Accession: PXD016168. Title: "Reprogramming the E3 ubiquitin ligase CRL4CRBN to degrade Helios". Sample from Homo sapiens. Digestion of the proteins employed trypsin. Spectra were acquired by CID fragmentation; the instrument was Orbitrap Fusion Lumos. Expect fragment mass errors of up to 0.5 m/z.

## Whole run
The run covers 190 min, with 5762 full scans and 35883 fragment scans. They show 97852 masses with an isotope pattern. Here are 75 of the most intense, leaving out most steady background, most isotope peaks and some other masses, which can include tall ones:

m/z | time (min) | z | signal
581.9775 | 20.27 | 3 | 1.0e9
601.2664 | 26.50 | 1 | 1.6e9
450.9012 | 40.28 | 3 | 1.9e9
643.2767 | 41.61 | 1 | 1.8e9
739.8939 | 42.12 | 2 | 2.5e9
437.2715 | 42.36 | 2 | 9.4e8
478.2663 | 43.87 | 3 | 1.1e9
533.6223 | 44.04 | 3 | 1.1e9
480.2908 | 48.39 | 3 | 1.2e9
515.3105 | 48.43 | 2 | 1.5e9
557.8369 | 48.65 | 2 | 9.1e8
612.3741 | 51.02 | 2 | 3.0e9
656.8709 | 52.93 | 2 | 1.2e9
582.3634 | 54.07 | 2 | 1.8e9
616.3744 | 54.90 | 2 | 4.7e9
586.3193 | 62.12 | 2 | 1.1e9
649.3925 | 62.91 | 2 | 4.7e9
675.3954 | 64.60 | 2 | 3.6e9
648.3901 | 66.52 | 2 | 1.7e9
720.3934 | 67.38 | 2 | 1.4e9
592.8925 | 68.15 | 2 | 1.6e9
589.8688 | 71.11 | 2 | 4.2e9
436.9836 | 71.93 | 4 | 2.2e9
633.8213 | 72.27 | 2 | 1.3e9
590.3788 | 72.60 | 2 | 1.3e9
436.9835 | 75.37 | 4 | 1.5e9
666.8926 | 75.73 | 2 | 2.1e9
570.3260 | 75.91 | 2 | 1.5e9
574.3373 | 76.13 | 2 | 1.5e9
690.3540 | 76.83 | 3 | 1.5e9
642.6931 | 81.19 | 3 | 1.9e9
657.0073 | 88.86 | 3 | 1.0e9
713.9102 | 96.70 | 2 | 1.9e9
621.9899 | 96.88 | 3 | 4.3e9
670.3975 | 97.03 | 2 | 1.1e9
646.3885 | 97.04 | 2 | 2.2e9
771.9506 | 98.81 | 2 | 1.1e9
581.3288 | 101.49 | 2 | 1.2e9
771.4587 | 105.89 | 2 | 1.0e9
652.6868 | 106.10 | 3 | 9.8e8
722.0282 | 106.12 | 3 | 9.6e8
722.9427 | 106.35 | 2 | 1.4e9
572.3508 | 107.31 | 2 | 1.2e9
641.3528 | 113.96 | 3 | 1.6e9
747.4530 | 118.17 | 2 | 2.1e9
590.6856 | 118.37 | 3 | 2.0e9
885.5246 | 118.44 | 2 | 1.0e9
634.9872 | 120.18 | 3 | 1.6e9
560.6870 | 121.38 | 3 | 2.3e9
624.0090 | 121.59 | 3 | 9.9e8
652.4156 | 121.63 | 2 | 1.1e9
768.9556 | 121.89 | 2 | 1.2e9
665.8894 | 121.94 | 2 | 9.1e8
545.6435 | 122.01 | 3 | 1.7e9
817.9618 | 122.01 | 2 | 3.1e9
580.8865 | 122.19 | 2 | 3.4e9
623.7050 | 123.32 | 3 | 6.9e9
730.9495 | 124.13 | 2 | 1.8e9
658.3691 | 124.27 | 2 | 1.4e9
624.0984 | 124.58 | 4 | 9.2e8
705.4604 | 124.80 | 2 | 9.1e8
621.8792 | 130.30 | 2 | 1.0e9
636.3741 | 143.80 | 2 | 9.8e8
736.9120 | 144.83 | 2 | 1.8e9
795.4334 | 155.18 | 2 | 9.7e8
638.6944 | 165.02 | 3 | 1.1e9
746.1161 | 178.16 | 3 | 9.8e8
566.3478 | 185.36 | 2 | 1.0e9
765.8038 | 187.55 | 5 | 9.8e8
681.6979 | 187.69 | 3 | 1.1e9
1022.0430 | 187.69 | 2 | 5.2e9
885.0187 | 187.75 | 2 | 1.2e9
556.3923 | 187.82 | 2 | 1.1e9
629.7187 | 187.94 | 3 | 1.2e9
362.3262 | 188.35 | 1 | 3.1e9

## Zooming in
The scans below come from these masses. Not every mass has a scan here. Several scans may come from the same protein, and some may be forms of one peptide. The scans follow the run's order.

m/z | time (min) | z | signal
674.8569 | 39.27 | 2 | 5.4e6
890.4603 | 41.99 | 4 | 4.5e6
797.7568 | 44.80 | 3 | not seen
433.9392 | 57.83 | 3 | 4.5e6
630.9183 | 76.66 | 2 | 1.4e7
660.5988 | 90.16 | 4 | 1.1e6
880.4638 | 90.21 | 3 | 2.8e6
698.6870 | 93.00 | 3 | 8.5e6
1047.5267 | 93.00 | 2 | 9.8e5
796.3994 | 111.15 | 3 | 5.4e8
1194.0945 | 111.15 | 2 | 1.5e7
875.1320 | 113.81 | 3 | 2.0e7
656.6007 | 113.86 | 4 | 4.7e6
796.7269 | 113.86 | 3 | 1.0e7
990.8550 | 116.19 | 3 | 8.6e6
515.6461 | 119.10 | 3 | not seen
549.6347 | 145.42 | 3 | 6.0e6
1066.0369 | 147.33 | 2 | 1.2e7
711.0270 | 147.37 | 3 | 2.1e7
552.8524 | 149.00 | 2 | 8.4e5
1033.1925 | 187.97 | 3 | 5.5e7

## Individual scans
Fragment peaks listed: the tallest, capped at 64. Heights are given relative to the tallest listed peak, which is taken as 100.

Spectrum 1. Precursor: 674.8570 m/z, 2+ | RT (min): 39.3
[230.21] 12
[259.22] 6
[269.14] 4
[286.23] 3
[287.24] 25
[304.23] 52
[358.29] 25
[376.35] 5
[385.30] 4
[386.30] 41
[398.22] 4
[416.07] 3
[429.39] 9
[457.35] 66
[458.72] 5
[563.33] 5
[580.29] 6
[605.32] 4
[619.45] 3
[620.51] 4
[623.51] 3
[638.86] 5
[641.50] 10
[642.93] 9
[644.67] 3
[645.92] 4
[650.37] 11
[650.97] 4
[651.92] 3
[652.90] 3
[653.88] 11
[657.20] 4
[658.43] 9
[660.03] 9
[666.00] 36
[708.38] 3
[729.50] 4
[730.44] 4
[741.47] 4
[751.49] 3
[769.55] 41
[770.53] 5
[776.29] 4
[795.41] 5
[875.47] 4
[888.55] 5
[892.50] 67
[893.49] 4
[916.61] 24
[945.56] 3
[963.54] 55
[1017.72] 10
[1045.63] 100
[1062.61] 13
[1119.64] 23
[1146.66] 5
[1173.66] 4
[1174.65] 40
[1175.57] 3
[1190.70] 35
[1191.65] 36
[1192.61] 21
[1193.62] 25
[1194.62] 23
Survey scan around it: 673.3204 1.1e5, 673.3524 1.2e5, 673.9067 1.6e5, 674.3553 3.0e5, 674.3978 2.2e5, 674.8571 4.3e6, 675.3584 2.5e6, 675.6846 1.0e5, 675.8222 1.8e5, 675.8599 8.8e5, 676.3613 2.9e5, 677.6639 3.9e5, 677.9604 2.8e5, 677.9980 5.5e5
Best hit: (tmt)-GVAPSQFEER (confidence 99%)
Protein: Death-inducer obliterator 1 (DIDO1, Q9BTC0)
Interpreted peaks:
mz,ion
304.23,y2
580.29,y4
708.38,y5
795.41,y6
398.22,y6++
892.50,y7
963.54,y8
1062.61,y9
287.24,b1
386.30,b2
457.35,b3
641.50,b5
769.55,b6
916.61,b7
1045.63,b8
1174.65,b9
286.23,y2-H2O
563.33,y4-NH3
875.47,y7-NH3
945.56,y8-H2O
623.51,b5-H2O
751.49,b6-H2O
259.22,a1
358.29,a2
429.39,a3
888.55,a7
1017.72,a8
1146.66,a9
666.00,p-H2O++
770.53,b6 13C
893.49,y7 13C
1175.57,b9 13C

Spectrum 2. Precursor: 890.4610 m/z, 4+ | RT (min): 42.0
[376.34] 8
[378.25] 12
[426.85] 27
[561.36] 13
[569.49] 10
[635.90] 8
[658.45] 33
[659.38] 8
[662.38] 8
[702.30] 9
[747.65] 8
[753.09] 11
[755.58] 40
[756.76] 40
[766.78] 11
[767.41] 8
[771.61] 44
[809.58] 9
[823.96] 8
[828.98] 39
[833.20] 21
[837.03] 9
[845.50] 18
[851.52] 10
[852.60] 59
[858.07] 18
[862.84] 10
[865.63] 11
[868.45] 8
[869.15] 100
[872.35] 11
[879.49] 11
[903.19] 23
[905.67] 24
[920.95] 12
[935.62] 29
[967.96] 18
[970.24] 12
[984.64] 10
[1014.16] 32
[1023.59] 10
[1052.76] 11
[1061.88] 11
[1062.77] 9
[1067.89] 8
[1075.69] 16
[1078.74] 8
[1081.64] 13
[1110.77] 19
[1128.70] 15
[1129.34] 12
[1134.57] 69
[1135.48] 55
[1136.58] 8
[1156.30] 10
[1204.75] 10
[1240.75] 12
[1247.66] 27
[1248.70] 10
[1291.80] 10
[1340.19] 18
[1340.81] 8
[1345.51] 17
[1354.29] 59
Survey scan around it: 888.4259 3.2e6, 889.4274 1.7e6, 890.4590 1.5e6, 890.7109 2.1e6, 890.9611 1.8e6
Best hit: (tmt)-SSSPAGETEGDREPQARPGEGTAPLPPPGQK(tmt) (confidence 99%)
Protein: Death-inducer obliterator 1 (DIDO1, Q9BTC0)
Interpreted peaks:
mz,ion
561.36,y3
658.45,y4
755.58,y5
852.60,y6
426.85,y6++
1062.77,y8
1291.80,y11
1014.16,y18++
1078.74,y19++
771.61,y20+++
828.98,y22+++
1052.76,y29+++
1081.64,y30+++
845.50,b7
1247.66,b11
879.49,b15++
662.38,b17+++
1134.57,b20++
756.76,b20+++
1354.29,b25++
1204.75,b22-H2O++
967.96,b27+++ or y26+++
1075.69,b9 or y30-H2O+++
1248.70,b11 13C

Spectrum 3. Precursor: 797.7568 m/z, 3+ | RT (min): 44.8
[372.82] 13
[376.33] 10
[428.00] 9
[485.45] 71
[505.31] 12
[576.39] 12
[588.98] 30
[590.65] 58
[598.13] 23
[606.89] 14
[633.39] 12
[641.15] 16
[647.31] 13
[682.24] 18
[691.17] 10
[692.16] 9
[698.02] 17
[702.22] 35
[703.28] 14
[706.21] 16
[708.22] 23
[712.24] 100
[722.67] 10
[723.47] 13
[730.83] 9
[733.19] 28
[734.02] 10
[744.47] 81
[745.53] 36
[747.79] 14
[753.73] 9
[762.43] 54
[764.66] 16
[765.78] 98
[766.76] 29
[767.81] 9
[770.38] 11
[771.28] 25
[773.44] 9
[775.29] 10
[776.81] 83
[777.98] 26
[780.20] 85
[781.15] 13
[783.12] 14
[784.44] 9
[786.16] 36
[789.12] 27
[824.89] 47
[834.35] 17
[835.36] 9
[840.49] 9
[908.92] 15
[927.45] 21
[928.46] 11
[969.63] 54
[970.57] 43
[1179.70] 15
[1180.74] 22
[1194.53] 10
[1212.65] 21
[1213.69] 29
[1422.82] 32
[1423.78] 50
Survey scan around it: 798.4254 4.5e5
Best hit: (tmt)-HTEDQSPSTPLPQPAAEK(tmt) (confidence 99%)
Protein: Zinc finger protein 783 (ZNF783, Q6ZMS7)
Interpreted peaks:
mz,ion
376.33,y1
505.31,y2
576.39,y3
647.31,y4
744.47,y5
372.82,y5++
969.63,y7
485.45,y7++
1179.70,y9
590.65,y9++
641.15,y10++
733.19,y12++
776.81,y13++
927.45,b6
1212.65,b9
606.89,b9++
1422.82,b11
824.89,b13++
908.92,b15++
712.24,b11++ or b4
840.49,b5 or y14++
745.53,y5 13C
928.46,b6 13C
970.57,y7 13C

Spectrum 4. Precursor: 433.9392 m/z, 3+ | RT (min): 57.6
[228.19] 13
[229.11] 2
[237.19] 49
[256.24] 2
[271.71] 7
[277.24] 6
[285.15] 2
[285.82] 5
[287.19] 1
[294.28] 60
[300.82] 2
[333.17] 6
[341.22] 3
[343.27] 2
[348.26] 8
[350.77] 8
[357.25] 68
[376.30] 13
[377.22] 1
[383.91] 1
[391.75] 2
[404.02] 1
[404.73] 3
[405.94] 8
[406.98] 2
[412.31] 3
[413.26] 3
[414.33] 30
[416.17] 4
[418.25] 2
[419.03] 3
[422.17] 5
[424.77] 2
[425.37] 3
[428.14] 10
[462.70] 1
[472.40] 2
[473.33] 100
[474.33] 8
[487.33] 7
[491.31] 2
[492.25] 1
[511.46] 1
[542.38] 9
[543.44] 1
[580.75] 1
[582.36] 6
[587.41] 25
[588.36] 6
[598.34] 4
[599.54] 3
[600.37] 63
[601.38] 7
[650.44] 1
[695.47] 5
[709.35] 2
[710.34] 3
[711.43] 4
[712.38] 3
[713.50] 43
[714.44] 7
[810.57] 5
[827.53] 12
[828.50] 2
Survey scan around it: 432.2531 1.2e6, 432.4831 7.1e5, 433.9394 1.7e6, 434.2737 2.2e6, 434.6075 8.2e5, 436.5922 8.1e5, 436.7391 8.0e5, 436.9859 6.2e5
Best hit: (tmt)-GAEIINPK(tmt) (confidence 99%)
Protein: Zinc finger protein 638 (ZNF638, Q14966)
Interpreted peaks:
mz,ion
376.30,y1
473.33,y2
237.19,y2++
587.41,y3
294.28,y3++
350.77,y4++
487.33,b3
600.37,b4
300.82,b4++
713.50,b5
357.25,b5++
827.53,b6
414.33,b6++
582.36,b4-H2O
695.47,b5-H2O
428.14,p-H2O+++
377.22,y1 13C
474.33,y2 13C
588.36,y3 13C
601.38,b4 13C
714.44,b5 13C
828.50,b6 13C

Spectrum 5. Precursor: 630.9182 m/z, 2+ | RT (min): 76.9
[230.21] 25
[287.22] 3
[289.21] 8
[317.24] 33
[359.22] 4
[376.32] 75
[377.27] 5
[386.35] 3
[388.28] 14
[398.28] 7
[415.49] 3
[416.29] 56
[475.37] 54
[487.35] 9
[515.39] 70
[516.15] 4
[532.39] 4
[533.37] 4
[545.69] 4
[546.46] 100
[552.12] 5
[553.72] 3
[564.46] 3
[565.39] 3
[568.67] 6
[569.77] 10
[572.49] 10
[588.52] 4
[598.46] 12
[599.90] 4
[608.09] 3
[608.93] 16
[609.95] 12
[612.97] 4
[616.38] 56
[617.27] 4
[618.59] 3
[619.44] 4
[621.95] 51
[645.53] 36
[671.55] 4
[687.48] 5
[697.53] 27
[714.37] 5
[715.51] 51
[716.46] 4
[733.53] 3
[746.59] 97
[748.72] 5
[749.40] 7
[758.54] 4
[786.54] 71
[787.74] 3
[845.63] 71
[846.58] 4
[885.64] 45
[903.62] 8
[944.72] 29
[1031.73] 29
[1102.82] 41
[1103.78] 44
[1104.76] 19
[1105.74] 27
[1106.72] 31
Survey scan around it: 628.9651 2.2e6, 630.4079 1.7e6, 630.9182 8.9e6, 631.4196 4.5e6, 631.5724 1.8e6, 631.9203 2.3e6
Best hit: (tmt)-SVVTVAVK(tmt) (confidence 99%)
Protein: Zinc finger protein 638 (ZNF638, Q14966)
Interpreted peaks:
mz,ion
376.32,y1
475.37,y2
546.46,y3
645.53,y4
746.59,y5
845.63,y6
944.72,y7
317.24,b1
416.29,b2
515.39,b3
616.38,b4
715.51,b5
786.54,b6
885.64,b7
359.22,y1-NH3
398.28,b2-H2O
598.46,b4-H2O
697.53,b5-H2O
289.21,a1
388.28,a2
487.35,a3
588.52,a4
687.48,a5
758.54,a6
621.95,p-H2O++
377.27,y1 13C
617.27,b4 13C
716.46,b5 13C
787.74,b6 13C
846.58,y6 13C

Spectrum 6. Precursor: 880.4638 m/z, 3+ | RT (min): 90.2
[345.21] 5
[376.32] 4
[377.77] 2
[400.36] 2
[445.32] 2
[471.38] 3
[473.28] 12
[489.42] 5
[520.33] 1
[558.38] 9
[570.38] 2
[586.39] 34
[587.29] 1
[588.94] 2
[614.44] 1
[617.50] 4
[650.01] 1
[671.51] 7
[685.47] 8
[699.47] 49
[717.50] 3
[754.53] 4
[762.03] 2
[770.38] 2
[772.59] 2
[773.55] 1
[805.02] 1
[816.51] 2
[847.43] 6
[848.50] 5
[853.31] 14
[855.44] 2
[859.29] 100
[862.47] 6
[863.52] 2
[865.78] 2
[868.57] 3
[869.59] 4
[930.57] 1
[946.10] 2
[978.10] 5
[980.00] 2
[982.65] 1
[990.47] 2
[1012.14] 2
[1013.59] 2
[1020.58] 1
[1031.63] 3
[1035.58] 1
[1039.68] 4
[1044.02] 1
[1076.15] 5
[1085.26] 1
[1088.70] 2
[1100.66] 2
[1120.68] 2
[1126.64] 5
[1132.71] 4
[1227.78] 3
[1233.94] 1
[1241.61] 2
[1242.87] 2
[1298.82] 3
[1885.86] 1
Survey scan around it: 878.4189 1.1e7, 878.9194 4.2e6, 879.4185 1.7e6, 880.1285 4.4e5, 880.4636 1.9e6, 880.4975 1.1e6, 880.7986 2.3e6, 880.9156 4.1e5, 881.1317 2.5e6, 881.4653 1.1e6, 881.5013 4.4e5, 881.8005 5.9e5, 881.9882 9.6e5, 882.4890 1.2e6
Best hit: (tmt)-AVAVDSTGTYM(ox)ATSGLDHQLK(tmt) (confidence 99%)
Protein: WD repeat-containing protein 46 (WDR46, O15213)
Interpreted peaks:
mz,ion
376.32,y1
489.42,y2
617.50,y3
377.77,y4++
869.59,y5
982.65,y6
1039.68,y7
1126.64,y8
1227.78,y9
1298.82,y10
978.10,y16++
400.36,b2
570.38,b4
685.47,b5
930.57,b8
1031.63,b9
671.51,b11++
1012.14,b18++
1132.71,b20++
1013.59,b9-H2O
588.94,b10-H2O++

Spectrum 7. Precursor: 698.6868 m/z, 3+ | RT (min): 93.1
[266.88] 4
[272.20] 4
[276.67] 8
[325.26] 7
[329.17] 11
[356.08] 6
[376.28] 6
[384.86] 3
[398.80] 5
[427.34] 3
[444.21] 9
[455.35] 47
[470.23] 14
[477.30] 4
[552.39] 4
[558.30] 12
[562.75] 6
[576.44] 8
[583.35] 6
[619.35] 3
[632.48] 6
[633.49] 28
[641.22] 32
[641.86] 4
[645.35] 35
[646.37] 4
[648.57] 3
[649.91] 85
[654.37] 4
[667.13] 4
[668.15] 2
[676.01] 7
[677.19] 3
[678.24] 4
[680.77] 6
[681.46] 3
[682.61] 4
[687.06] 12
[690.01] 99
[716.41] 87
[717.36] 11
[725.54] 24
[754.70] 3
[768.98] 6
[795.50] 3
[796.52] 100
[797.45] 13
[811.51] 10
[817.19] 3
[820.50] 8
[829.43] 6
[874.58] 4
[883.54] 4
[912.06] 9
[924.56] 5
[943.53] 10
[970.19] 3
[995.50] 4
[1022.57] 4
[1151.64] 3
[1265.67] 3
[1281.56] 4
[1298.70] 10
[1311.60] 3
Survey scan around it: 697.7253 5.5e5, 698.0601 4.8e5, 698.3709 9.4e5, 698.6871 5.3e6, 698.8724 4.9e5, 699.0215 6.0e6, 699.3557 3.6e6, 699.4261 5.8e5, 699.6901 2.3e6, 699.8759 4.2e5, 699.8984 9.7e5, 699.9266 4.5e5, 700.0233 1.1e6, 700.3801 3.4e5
Best hit: (tmt)-GPAPPFPEENIASNDGPR (confidence 99%)
Protein: Death-inducer obliterator 1 (DIDO1, Q9BTC0)
Interpreted peaks:
mz,ion
272.20,y2
329.17,y3
444.21,y4
558.30,y5
645.35,y6
716.41,y7
829.43,y8
943.53,y9
1298.70,y12
649.91,y12++
820.50,y15++
455.35,b3
552.39,b4
276.67,b4++
796.52,b6
1022.57,b8
1151.64,b9
576.44,b9++
1265.67,b10
633.49,b10++
690.01,b11++
725.54,b12++
768.98,b13++
883.54,b15++
912.06,b16++
874.58,b15-H2O++
811.51,y8-H2O or y15-H2O++
646.37,y6 13C
717.36,y7 13C
797.45,b6 13C

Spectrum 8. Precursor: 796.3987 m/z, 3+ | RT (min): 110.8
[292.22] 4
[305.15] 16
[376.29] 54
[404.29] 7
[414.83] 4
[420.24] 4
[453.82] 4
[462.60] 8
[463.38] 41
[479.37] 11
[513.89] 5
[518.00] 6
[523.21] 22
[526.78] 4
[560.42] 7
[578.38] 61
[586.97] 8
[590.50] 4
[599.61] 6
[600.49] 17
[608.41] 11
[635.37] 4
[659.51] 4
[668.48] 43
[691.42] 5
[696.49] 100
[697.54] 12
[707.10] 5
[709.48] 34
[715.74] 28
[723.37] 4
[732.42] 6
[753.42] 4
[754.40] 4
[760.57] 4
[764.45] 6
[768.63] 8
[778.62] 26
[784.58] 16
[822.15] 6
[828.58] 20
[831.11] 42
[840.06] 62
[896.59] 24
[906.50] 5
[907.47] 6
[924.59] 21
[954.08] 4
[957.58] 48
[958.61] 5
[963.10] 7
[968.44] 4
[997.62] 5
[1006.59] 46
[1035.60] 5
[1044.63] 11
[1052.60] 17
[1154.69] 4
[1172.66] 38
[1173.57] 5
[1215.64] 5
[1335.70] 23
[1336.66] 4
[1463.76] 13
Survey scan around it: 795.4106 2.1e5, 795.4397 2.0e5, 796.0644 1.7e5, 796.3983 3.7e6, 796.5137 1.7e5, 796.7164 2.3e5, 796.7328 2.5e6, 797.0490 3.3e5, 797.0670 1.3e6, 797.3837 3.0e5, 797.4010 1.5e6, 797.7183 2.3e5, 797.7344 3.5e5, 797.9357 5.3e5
Best hit: (tmt)-INEELESQYQQSMDSK(tmt) (confidence 99%)
Protein: Small acidic protein (SMAP, O00193)
Interpreted peaks:
mz,ion
376.29,y1
463.38,y2
578.38,y3
709.48,y4
924.59,y6
1052.60,y7
1215.64,y8
608.41,y8++
715.74,y10++
828.58,b5
957.58,b6
479.37,b6++
1044.63,b7
1172.66,b8
586.97,b8++
1335.70,b9
668.48,b9++
1463.76,b10
732.42,b10++
840.06,b12++
963.10,b14++
1006.59,b15++
560.42,y3-H2O
691.42,y4-H2O
906.50,y6-H2O
907.47,y6-NH3
1035.60,y7-NH3
1154.69,b8-H2O
659.51,b9-H2O++
831.11,b12-H2O++
896.59,b13-H2O++
954.08,b14-H2O++
997.62,b15-H2O++
958.61,b6 13C
1173.57,b8 13C
1336.66,b9 13C

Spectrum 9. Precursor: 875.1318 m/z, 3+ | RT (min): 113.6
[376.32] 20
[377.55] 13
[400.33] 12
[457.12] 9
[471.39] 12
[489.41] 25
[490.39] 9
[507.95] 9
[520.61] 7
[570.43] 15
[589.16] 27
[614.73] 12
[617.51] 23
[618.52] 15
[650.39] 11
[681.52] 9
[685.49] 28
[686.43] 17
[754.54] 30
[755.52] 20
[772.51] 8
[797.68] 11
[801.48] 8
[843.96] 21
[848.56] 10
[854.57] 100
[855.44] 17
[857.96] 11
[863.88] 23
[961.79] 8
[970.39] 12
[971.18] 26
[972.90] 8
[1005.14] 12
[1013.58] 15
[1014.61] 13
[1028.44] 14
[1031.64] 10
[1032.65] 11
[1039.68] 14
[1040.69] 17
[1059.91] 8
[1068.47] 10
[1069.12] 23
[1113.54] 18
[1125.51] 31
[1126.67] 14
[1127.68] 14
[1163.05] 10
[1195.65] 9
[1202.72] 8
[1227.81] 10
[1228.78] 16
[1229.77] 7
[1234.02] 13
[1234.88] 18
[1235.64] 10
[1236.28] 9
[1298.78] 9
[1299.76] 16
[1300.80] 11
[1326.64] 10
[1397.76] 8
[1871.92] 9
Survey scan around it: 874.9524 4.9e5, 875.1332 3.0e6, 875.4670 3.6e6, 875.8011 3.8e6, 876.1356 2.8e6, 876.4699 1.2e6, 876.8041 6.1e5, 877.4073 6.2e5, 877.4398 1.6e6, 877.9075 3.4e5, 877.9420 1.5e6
Against scan 6, the neutral mass is about 16.00 Da lighter. Recurring here: that scan's b9, y1, y2, y3, y7, y8, y9 and y10. Shifted by that mass, divided by the ion's charge: that scan's y16++ to 970.39.
Best hit: (tmt)-AVAVDSTGTYMATSGLDHQLK(tmt) (confidence 99%)
Protein: WD repeat-containing protein 46 (WDR46, O15213)
Interpreted peaks:
mz,ion
376.32,y1
489.41,y2
617.51,y3
754.54,y4
1039.68,y7
520.61,y7++
1126.67,y8
1227.81,y9
1298.78,y10
970.39,y16++
400.33,b2
471.39,b3
570.43,b4
685.49,b5
772.51,b6
1031.64,b9
961.79,y16-NH3++
1013.58,b9-H2O
490.39,y2 13C

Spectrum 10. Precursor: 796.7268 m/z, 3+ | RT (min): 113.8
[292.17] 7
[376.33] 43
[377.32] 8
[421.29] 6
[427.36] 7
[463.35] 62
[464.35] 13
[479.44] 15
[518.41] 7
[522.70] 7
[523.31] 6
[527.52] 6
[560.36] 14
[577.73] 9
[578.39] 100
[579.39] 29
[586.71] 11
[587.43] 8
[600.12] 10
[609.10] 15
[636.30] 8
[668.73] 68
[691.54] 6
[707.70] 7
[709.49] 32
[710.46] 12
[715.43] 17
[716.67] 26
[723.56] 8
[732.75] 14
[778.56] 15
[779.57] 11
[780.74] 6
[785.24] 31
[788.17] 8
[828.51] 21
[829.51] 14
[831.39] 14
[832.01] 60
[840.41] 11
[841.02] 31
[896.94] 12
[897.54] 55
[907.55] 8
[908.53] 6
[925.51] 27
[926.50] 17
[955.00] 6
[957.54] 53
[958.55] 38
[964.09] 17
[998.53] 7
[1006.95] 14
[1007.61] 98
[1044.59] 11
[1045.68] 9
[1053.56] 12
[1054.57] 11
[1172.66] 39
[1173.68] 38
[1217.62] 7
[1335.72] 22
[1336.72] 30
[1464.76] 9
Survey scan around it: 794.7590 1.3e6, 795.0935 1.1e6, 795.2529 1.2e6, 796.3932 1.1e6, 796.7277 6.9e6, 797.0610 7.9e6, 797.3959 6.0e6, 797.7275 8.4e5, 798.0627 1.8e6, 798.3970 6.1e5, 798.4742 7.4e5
Compared with scan 8, this peptide measures about 0.98 Da heavier. The peaks in common include scan 8's b9++, b10++, b12++, b15++, y1, y2, y3 and y4.
Best hit: (tmt)-INEELESQYQQ(deam)SMDSK(tmt) (confidence 65%); or (tmt)-INEELESQYQ(deam)QSMDSK(tmt) (confidence 25%)
Too few site-determining ions to place the modification firmly.
Protein: Small acidic protein (SMAP, O00193)
Interpreted peaks under the best match:
mz,ion
376.33,y1
463.35,y2
578.39,y3
709.49,y4
925.51,y6
1053.56,y7
527.52,y7++
609.10,y8++
716.67,y10++
715.43,b4
828.51,b5
957.54,b6
479.44,b6++
1044.59,b7
1172.66,b8
586.71,b8++
1335.72,b9
668.73,b9++
732.75,b10++
840.41,b12++
1006.95,b15++
560.36,y3-H2O
691.54,y4-H2O
907.55,y6-H2O
723.56,b10-H2O++
788.17,b11-H2O++
831.39,b12-H2O++
896.94,b13-H2O++
377.32,y1 13C
464.35,y2 13C
579.39,y3 13C
710.46,y4 13C
829.51,b5 13C
926.50,y6 13C
958.55,b6 13C
1045.68,b7 13C

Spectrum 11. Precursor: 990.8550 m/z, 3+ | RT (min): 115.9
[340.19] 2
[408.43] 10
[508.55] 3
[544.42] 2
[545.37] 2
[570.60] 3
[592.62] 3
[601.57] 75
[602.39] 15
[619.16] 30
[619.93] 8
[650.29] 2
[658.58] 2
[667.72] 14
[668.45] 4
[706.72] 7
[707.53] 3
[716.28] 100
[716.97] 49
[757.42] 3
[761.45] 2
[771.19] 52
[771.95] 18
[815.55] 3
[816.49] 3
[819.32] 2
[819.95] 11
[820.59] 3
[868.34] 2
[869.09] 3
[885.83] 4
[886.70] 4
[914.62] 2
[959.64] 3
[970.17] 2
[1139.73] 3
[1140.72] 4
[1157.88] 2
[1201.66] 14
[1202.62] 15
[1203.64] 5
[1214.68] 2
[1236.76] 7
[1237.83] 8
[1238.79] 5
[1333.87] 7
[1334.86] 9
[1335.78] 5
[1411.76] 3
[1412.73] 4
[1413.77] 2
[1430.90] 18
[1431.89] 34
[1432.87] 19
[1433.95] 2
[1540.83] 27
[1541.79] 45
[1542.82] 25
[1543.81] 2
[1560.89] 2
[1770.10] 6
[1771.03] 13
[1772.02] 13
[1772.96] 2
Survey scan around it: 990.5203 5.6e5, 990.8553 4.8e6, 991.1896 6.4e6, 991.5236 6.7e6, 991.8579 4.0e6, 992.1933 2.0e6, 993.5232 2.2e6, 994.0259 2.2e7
Best hit: (tmt)-REGAGDAEADPLEPPPPQQQLGLSLR (confidence 99%)
Protein: Death-inducer obliterator 1 (DIDO1, Q9BTC0)
Interpreted peaks:
mz,ion
658.58,y6
914.62,y8
1139.73,y10
570.60,y10++
1236.76,y11
619.16,y11++
1333.87,y12
667.72,y12++
1430.90,y13
716.28,y13++
1770.10,y16
885.83,y16++
815.55,b6
408.43,b6++
508.55,b8++
1201.66,b10
601.57,b10++
1411.76,b12
1540.83,b13
771.19,b13++
544.42,a3

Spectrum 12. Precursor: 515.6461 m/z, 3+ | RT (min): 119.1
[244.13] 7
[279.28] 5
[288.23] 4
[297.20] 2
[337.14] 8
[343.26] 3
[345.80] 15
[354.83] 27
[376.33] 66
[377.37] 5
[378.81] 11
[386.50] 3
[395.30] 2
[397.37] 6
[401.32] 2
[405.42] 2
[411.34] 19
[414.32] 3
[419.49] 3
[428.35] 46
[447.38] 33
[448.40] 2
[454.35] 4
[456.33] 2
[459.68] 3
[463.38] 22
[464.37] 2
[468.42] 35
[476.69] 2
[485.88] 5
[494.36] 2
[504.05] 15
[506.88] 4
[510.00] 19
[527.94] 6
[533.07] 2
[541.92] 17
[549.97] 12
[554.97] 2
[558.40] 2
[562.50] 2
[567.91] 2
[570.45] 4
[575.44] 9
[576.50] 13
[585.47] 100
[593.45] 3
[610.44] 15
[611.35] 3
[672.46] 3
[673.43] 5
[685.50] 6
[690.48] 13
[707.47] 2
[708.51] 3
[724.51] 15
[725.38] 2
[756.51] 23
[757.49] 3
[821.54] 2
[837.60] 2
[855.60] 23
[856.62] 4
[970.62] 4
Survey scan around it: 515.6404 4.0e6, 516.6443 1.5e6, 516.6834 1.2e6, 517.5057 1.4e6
Best hit: (tmt)-LLHDLNFSK(tmt) (confidence 99%)
Protein: Cytochrome b5 reductase 4 (CYB5R4, Q7L1T6)
Interpreted peaks:
mz,ion
376.33,y1
463.38,y2
610.44,y3
724.51,y4
837.60,y5
419.49,y5++
343.26,b1
456.33,b2
708.51,b4
354.83,b4++
821.54,b5
411.34,b5++
468.42,b6++
541.92,b7++
585.47,b8++
575.44,b3-H2O
690.48,b4-H2O
345.80,b4-H2O++
428.35,a2
510.00,p-H2O+++
377.37,y1 13C
464.37,y2 13C
611.35,y3 13C
725.38,y4 13C

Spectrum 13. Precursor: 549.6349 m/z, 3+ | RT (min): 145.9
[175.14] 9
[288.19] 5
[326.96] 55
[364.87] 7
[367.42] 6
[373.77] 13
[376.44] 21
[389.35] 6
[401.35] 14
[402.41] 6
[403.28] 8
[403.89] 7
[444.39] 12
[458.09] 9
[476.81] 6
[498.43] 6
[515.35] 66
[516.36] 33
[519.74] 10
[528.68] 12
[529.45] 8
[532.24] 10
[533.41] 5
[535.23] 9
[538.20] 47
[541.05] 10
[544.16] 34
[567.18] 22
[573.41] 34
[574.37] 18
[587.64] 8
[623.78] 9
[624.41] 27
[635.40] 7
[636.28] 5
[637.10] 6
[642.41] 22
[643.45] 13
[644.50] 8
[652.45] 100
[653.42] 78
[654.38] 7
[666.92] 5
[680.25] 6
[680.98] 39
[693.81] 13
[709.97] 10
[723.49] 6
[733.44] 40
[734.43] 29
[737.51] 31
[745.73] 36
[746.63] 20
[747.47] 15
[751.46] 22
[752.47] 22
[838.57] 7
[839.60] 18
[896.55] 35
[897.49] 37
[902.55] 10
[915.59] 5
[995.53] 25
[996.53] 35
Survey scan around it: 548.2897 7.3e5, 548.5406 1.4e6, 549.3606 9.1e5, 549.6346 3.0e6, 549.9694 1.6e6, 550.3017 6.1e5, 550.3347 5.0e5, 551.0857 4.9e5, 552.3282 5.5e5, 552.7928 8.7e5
Best hit: (tmt)-TLEC(cam)YVHNLLR (confidence 50%); or (tmt)-TIEC(cam)YVHNLLR (confidence 50%)
Leucine and isoleucine cannot be told apart here.
Protein: Putative RRN3-like protein RRN3P2 (RRN3P2, A6NIE6) (or a close relative)
Interpreted peaks under the best match:
mz,ion
175.14,y1
288.19,y2
401.35,y3
515.35,y4
652.45,y5
326.96,y5++
751.46,y6
376.44,y6++
458.09,y7++
538.20,y8++
444.39,b2
573.41,b3
733.44,b4
896.55,b5
995.53,b6
567.18,b7++
623.78,b8++
635.40,y5-NH3

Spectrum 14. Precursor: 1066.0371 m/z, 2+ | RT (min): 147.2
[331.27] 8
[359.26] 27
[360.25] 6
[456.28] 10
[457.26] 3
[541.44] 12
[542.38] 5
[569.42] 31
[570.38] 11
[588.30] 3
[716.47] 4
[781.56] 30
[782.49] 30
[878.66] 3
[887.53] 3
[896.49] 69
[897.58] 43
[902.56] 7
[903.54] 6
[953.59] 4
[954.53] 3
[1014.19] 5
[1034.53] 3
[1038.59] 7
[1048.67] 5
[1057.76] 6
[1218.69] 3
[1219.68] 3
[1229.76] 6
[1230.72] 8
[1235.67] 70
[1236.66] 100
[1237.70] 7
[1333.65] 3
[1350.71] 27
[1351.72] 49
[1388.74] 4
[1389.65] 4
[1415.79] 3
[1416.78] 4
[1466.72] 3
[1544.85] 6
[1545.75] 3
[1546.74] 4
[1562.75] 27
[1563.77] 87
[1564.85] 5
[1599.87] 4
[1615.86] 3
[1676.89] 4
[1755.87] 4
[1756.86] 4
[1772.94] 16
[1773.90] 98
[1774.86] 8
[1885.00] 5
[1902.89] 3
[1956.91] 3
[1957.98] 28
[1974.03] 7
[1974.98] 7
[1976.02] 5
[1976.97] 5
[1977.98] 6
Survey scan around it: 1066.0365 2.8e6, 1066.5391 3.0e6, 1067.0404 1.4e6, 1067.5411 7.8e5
Best hit: (tmt)-EPIPDDGIYWQANLDR (confidence 99%)
Protein: DNA-directed RNA polymerase III subunit RPC3 (POLR3C, Q9BUI4)
Interpreted peaks:
mz,ion
588.30,y5
716.47,y6
902.56,y7
1235.67,y10
1350.71,y11
1562.75,y13
1772.94,y15
359.26,b1
456.28,b2
569.42,b3
781.56,b5
896.49,b6
953.59,b7
1229.76,b9
1415.79,b10
1956.91,b15
1218.69,y10-NH3
1333.65,y11-NH3
1544.85,y13-H2O
1755.87,y15-NH3
331.27,a1
541.44,a3
1038.59,a8
360.25,b1 13C
457.26,b2 13C
897.58,b6 13C
1756.86,y15-NH3 13C

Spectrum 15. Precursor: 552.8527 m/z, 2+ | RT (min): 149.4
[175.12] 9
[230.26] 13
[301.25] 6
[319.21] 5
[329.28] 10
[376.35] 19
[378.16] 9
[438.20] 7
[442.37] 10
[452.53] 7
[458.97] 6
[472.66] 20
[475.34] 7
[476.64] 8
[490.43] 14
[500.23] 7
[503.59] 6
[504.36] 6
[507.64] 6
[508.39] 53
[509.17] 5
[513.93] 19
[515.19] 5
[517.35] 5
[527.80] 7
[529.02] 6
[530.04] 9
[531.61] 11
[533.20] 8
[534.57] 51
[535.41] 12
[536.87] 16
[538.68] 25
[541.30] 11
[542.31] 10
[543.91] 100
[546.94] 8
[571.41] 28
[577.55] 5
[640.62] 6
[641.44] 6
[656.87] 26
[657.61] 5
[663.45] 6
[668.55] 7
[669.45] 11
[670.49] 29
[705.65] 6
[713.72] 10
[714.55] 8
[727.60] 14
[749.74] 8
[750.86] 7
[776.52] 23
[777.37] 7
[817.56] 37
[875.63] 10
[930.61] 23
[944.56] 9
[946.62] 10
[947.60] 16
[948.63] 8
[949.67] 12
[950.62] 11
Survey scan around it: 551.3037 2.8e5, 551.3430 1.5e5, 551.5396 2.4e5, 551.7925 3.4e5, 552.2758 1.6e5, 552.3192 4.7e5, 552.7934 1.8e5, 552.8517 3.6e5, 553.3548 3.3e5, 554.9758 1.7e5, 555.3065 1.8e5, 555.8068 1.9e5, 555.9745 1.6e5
Best hit: (tmt)-VIEVFIR (confidence 99%)
Protein: Retinoblastoma-like protein 2 (RBL2, Q08999)
Interpreted peaks:
mz,ion
175.12,y1
534.57,y4
663.45,y5
776.52,y6
329.28,b1
442.37,b2
571.41,b3
670.49,b4
817.56,b5
930.61,b6
517.35,y4-NH3
301.25,a1
543.91,p-H2O++
535.41,y4 13C
777.37,y6 13C

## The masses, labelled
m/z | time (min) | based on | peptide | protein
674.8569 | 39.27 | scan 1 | (tmt)-GVAPSQFEER | DIDO1
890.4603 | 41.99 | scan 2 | (tmt)-SSSPAGETEGDREPQARPGEGTAPLPPPGQK(tmt) | DIDO1
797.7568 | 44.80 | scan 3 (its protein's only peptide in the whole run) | (tmt)-HTEDQSPSTPLPQPAAEK(tmt) | ZNF783 (rests on one peptide)
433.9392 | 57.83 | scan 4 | (tmt)-GAEIINPK(tmt) | ZNF638
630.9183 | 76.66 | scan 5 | (tmt)-SVVTVAVK(tmt) | ZNF638
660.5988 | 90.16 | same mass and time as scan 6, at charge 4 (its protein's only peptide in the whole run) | (tmt)-AVAVDSTGTYM(ox)ATSGLDHQLK(tmt) | WDR46 (rests on one peptide)
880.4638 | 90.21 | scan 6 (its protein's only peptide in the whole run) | (tmt)-AVAVDSTGTYM(ox)ATSGLDHQLK(tmt) | WDR46 (rests on one peptide)
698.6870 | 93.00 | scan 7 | (tmt)-GPAPPFPEENIASNDGPR | DIDO1
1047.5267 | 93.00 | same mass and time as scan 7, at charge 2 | (tmt)-GPAPPFPEENIASNDGPR | DIDO1
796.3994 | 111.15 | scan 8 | (tmt)-INEELESQYQQSMDSK(tmt) | SMAP
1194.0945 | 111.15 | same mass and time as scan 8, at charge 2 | (tmt)-INEELESQYQQSMDSK(tmt) | SMAP
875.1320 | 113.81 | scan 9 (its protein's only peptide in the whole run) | (tmt)-AVAVDSTGTYMATSGLDHQLK(tmt) | WDR46 (rests on one peptide)
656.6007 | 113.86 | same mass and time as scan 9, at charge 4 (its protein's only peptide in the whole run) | (tmt)-AVAVDSTGTYMATSGLDHQLK(tmt) | WDR46 (rests on one peptide)
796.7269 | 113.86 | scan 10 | (tmt)-INEELESQYQQ(deam)SMDSK(tmt) (site uncertain) | SMAP
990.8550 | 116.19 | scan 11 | (tmt)-REGAGDAEADPLEPPPPQQQLGLSLR | DIDO1
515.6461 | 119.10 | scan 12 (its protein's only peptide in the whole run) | (tmt)-LLHDLNFSK(tmt) | CYB5R4 (rests on one peptide)
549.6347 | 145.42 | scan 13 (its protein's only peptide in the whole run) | (tmt)-TLEC(cam)YVHNLLR (I or L uncertain) | RRN3P2 (or a close relative) (rests on one peptide)
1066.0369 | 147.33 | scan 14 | (tmt)-EPIPDDGIYWQANLDR | POLR3C
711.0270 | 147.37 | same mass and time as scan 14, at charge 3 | (tmt)-EPIPDDGIYWQANLDR | POLR3C
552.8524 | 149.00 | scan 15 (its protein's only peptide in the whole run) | (tmt)-VIEVFIR | RBL2 (rests on one peptide)
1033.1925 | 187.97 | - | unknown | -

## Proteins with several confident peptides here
- Scans 1, 2, 7 and 11: 4 peptides of Death-inducer obliterator 1 (DIDO1, Q9BTC0). These scans cover residues 37-62, 1712-1742, 1776-1793 and 1836-1845 of its 2240 residues.
- Scans 4 and 5: 2 peptides of Zinc finger protein 638 (ZNF638, Q14966). These scans cover residues 818-825 and 1213-1220 of its 1978 residues.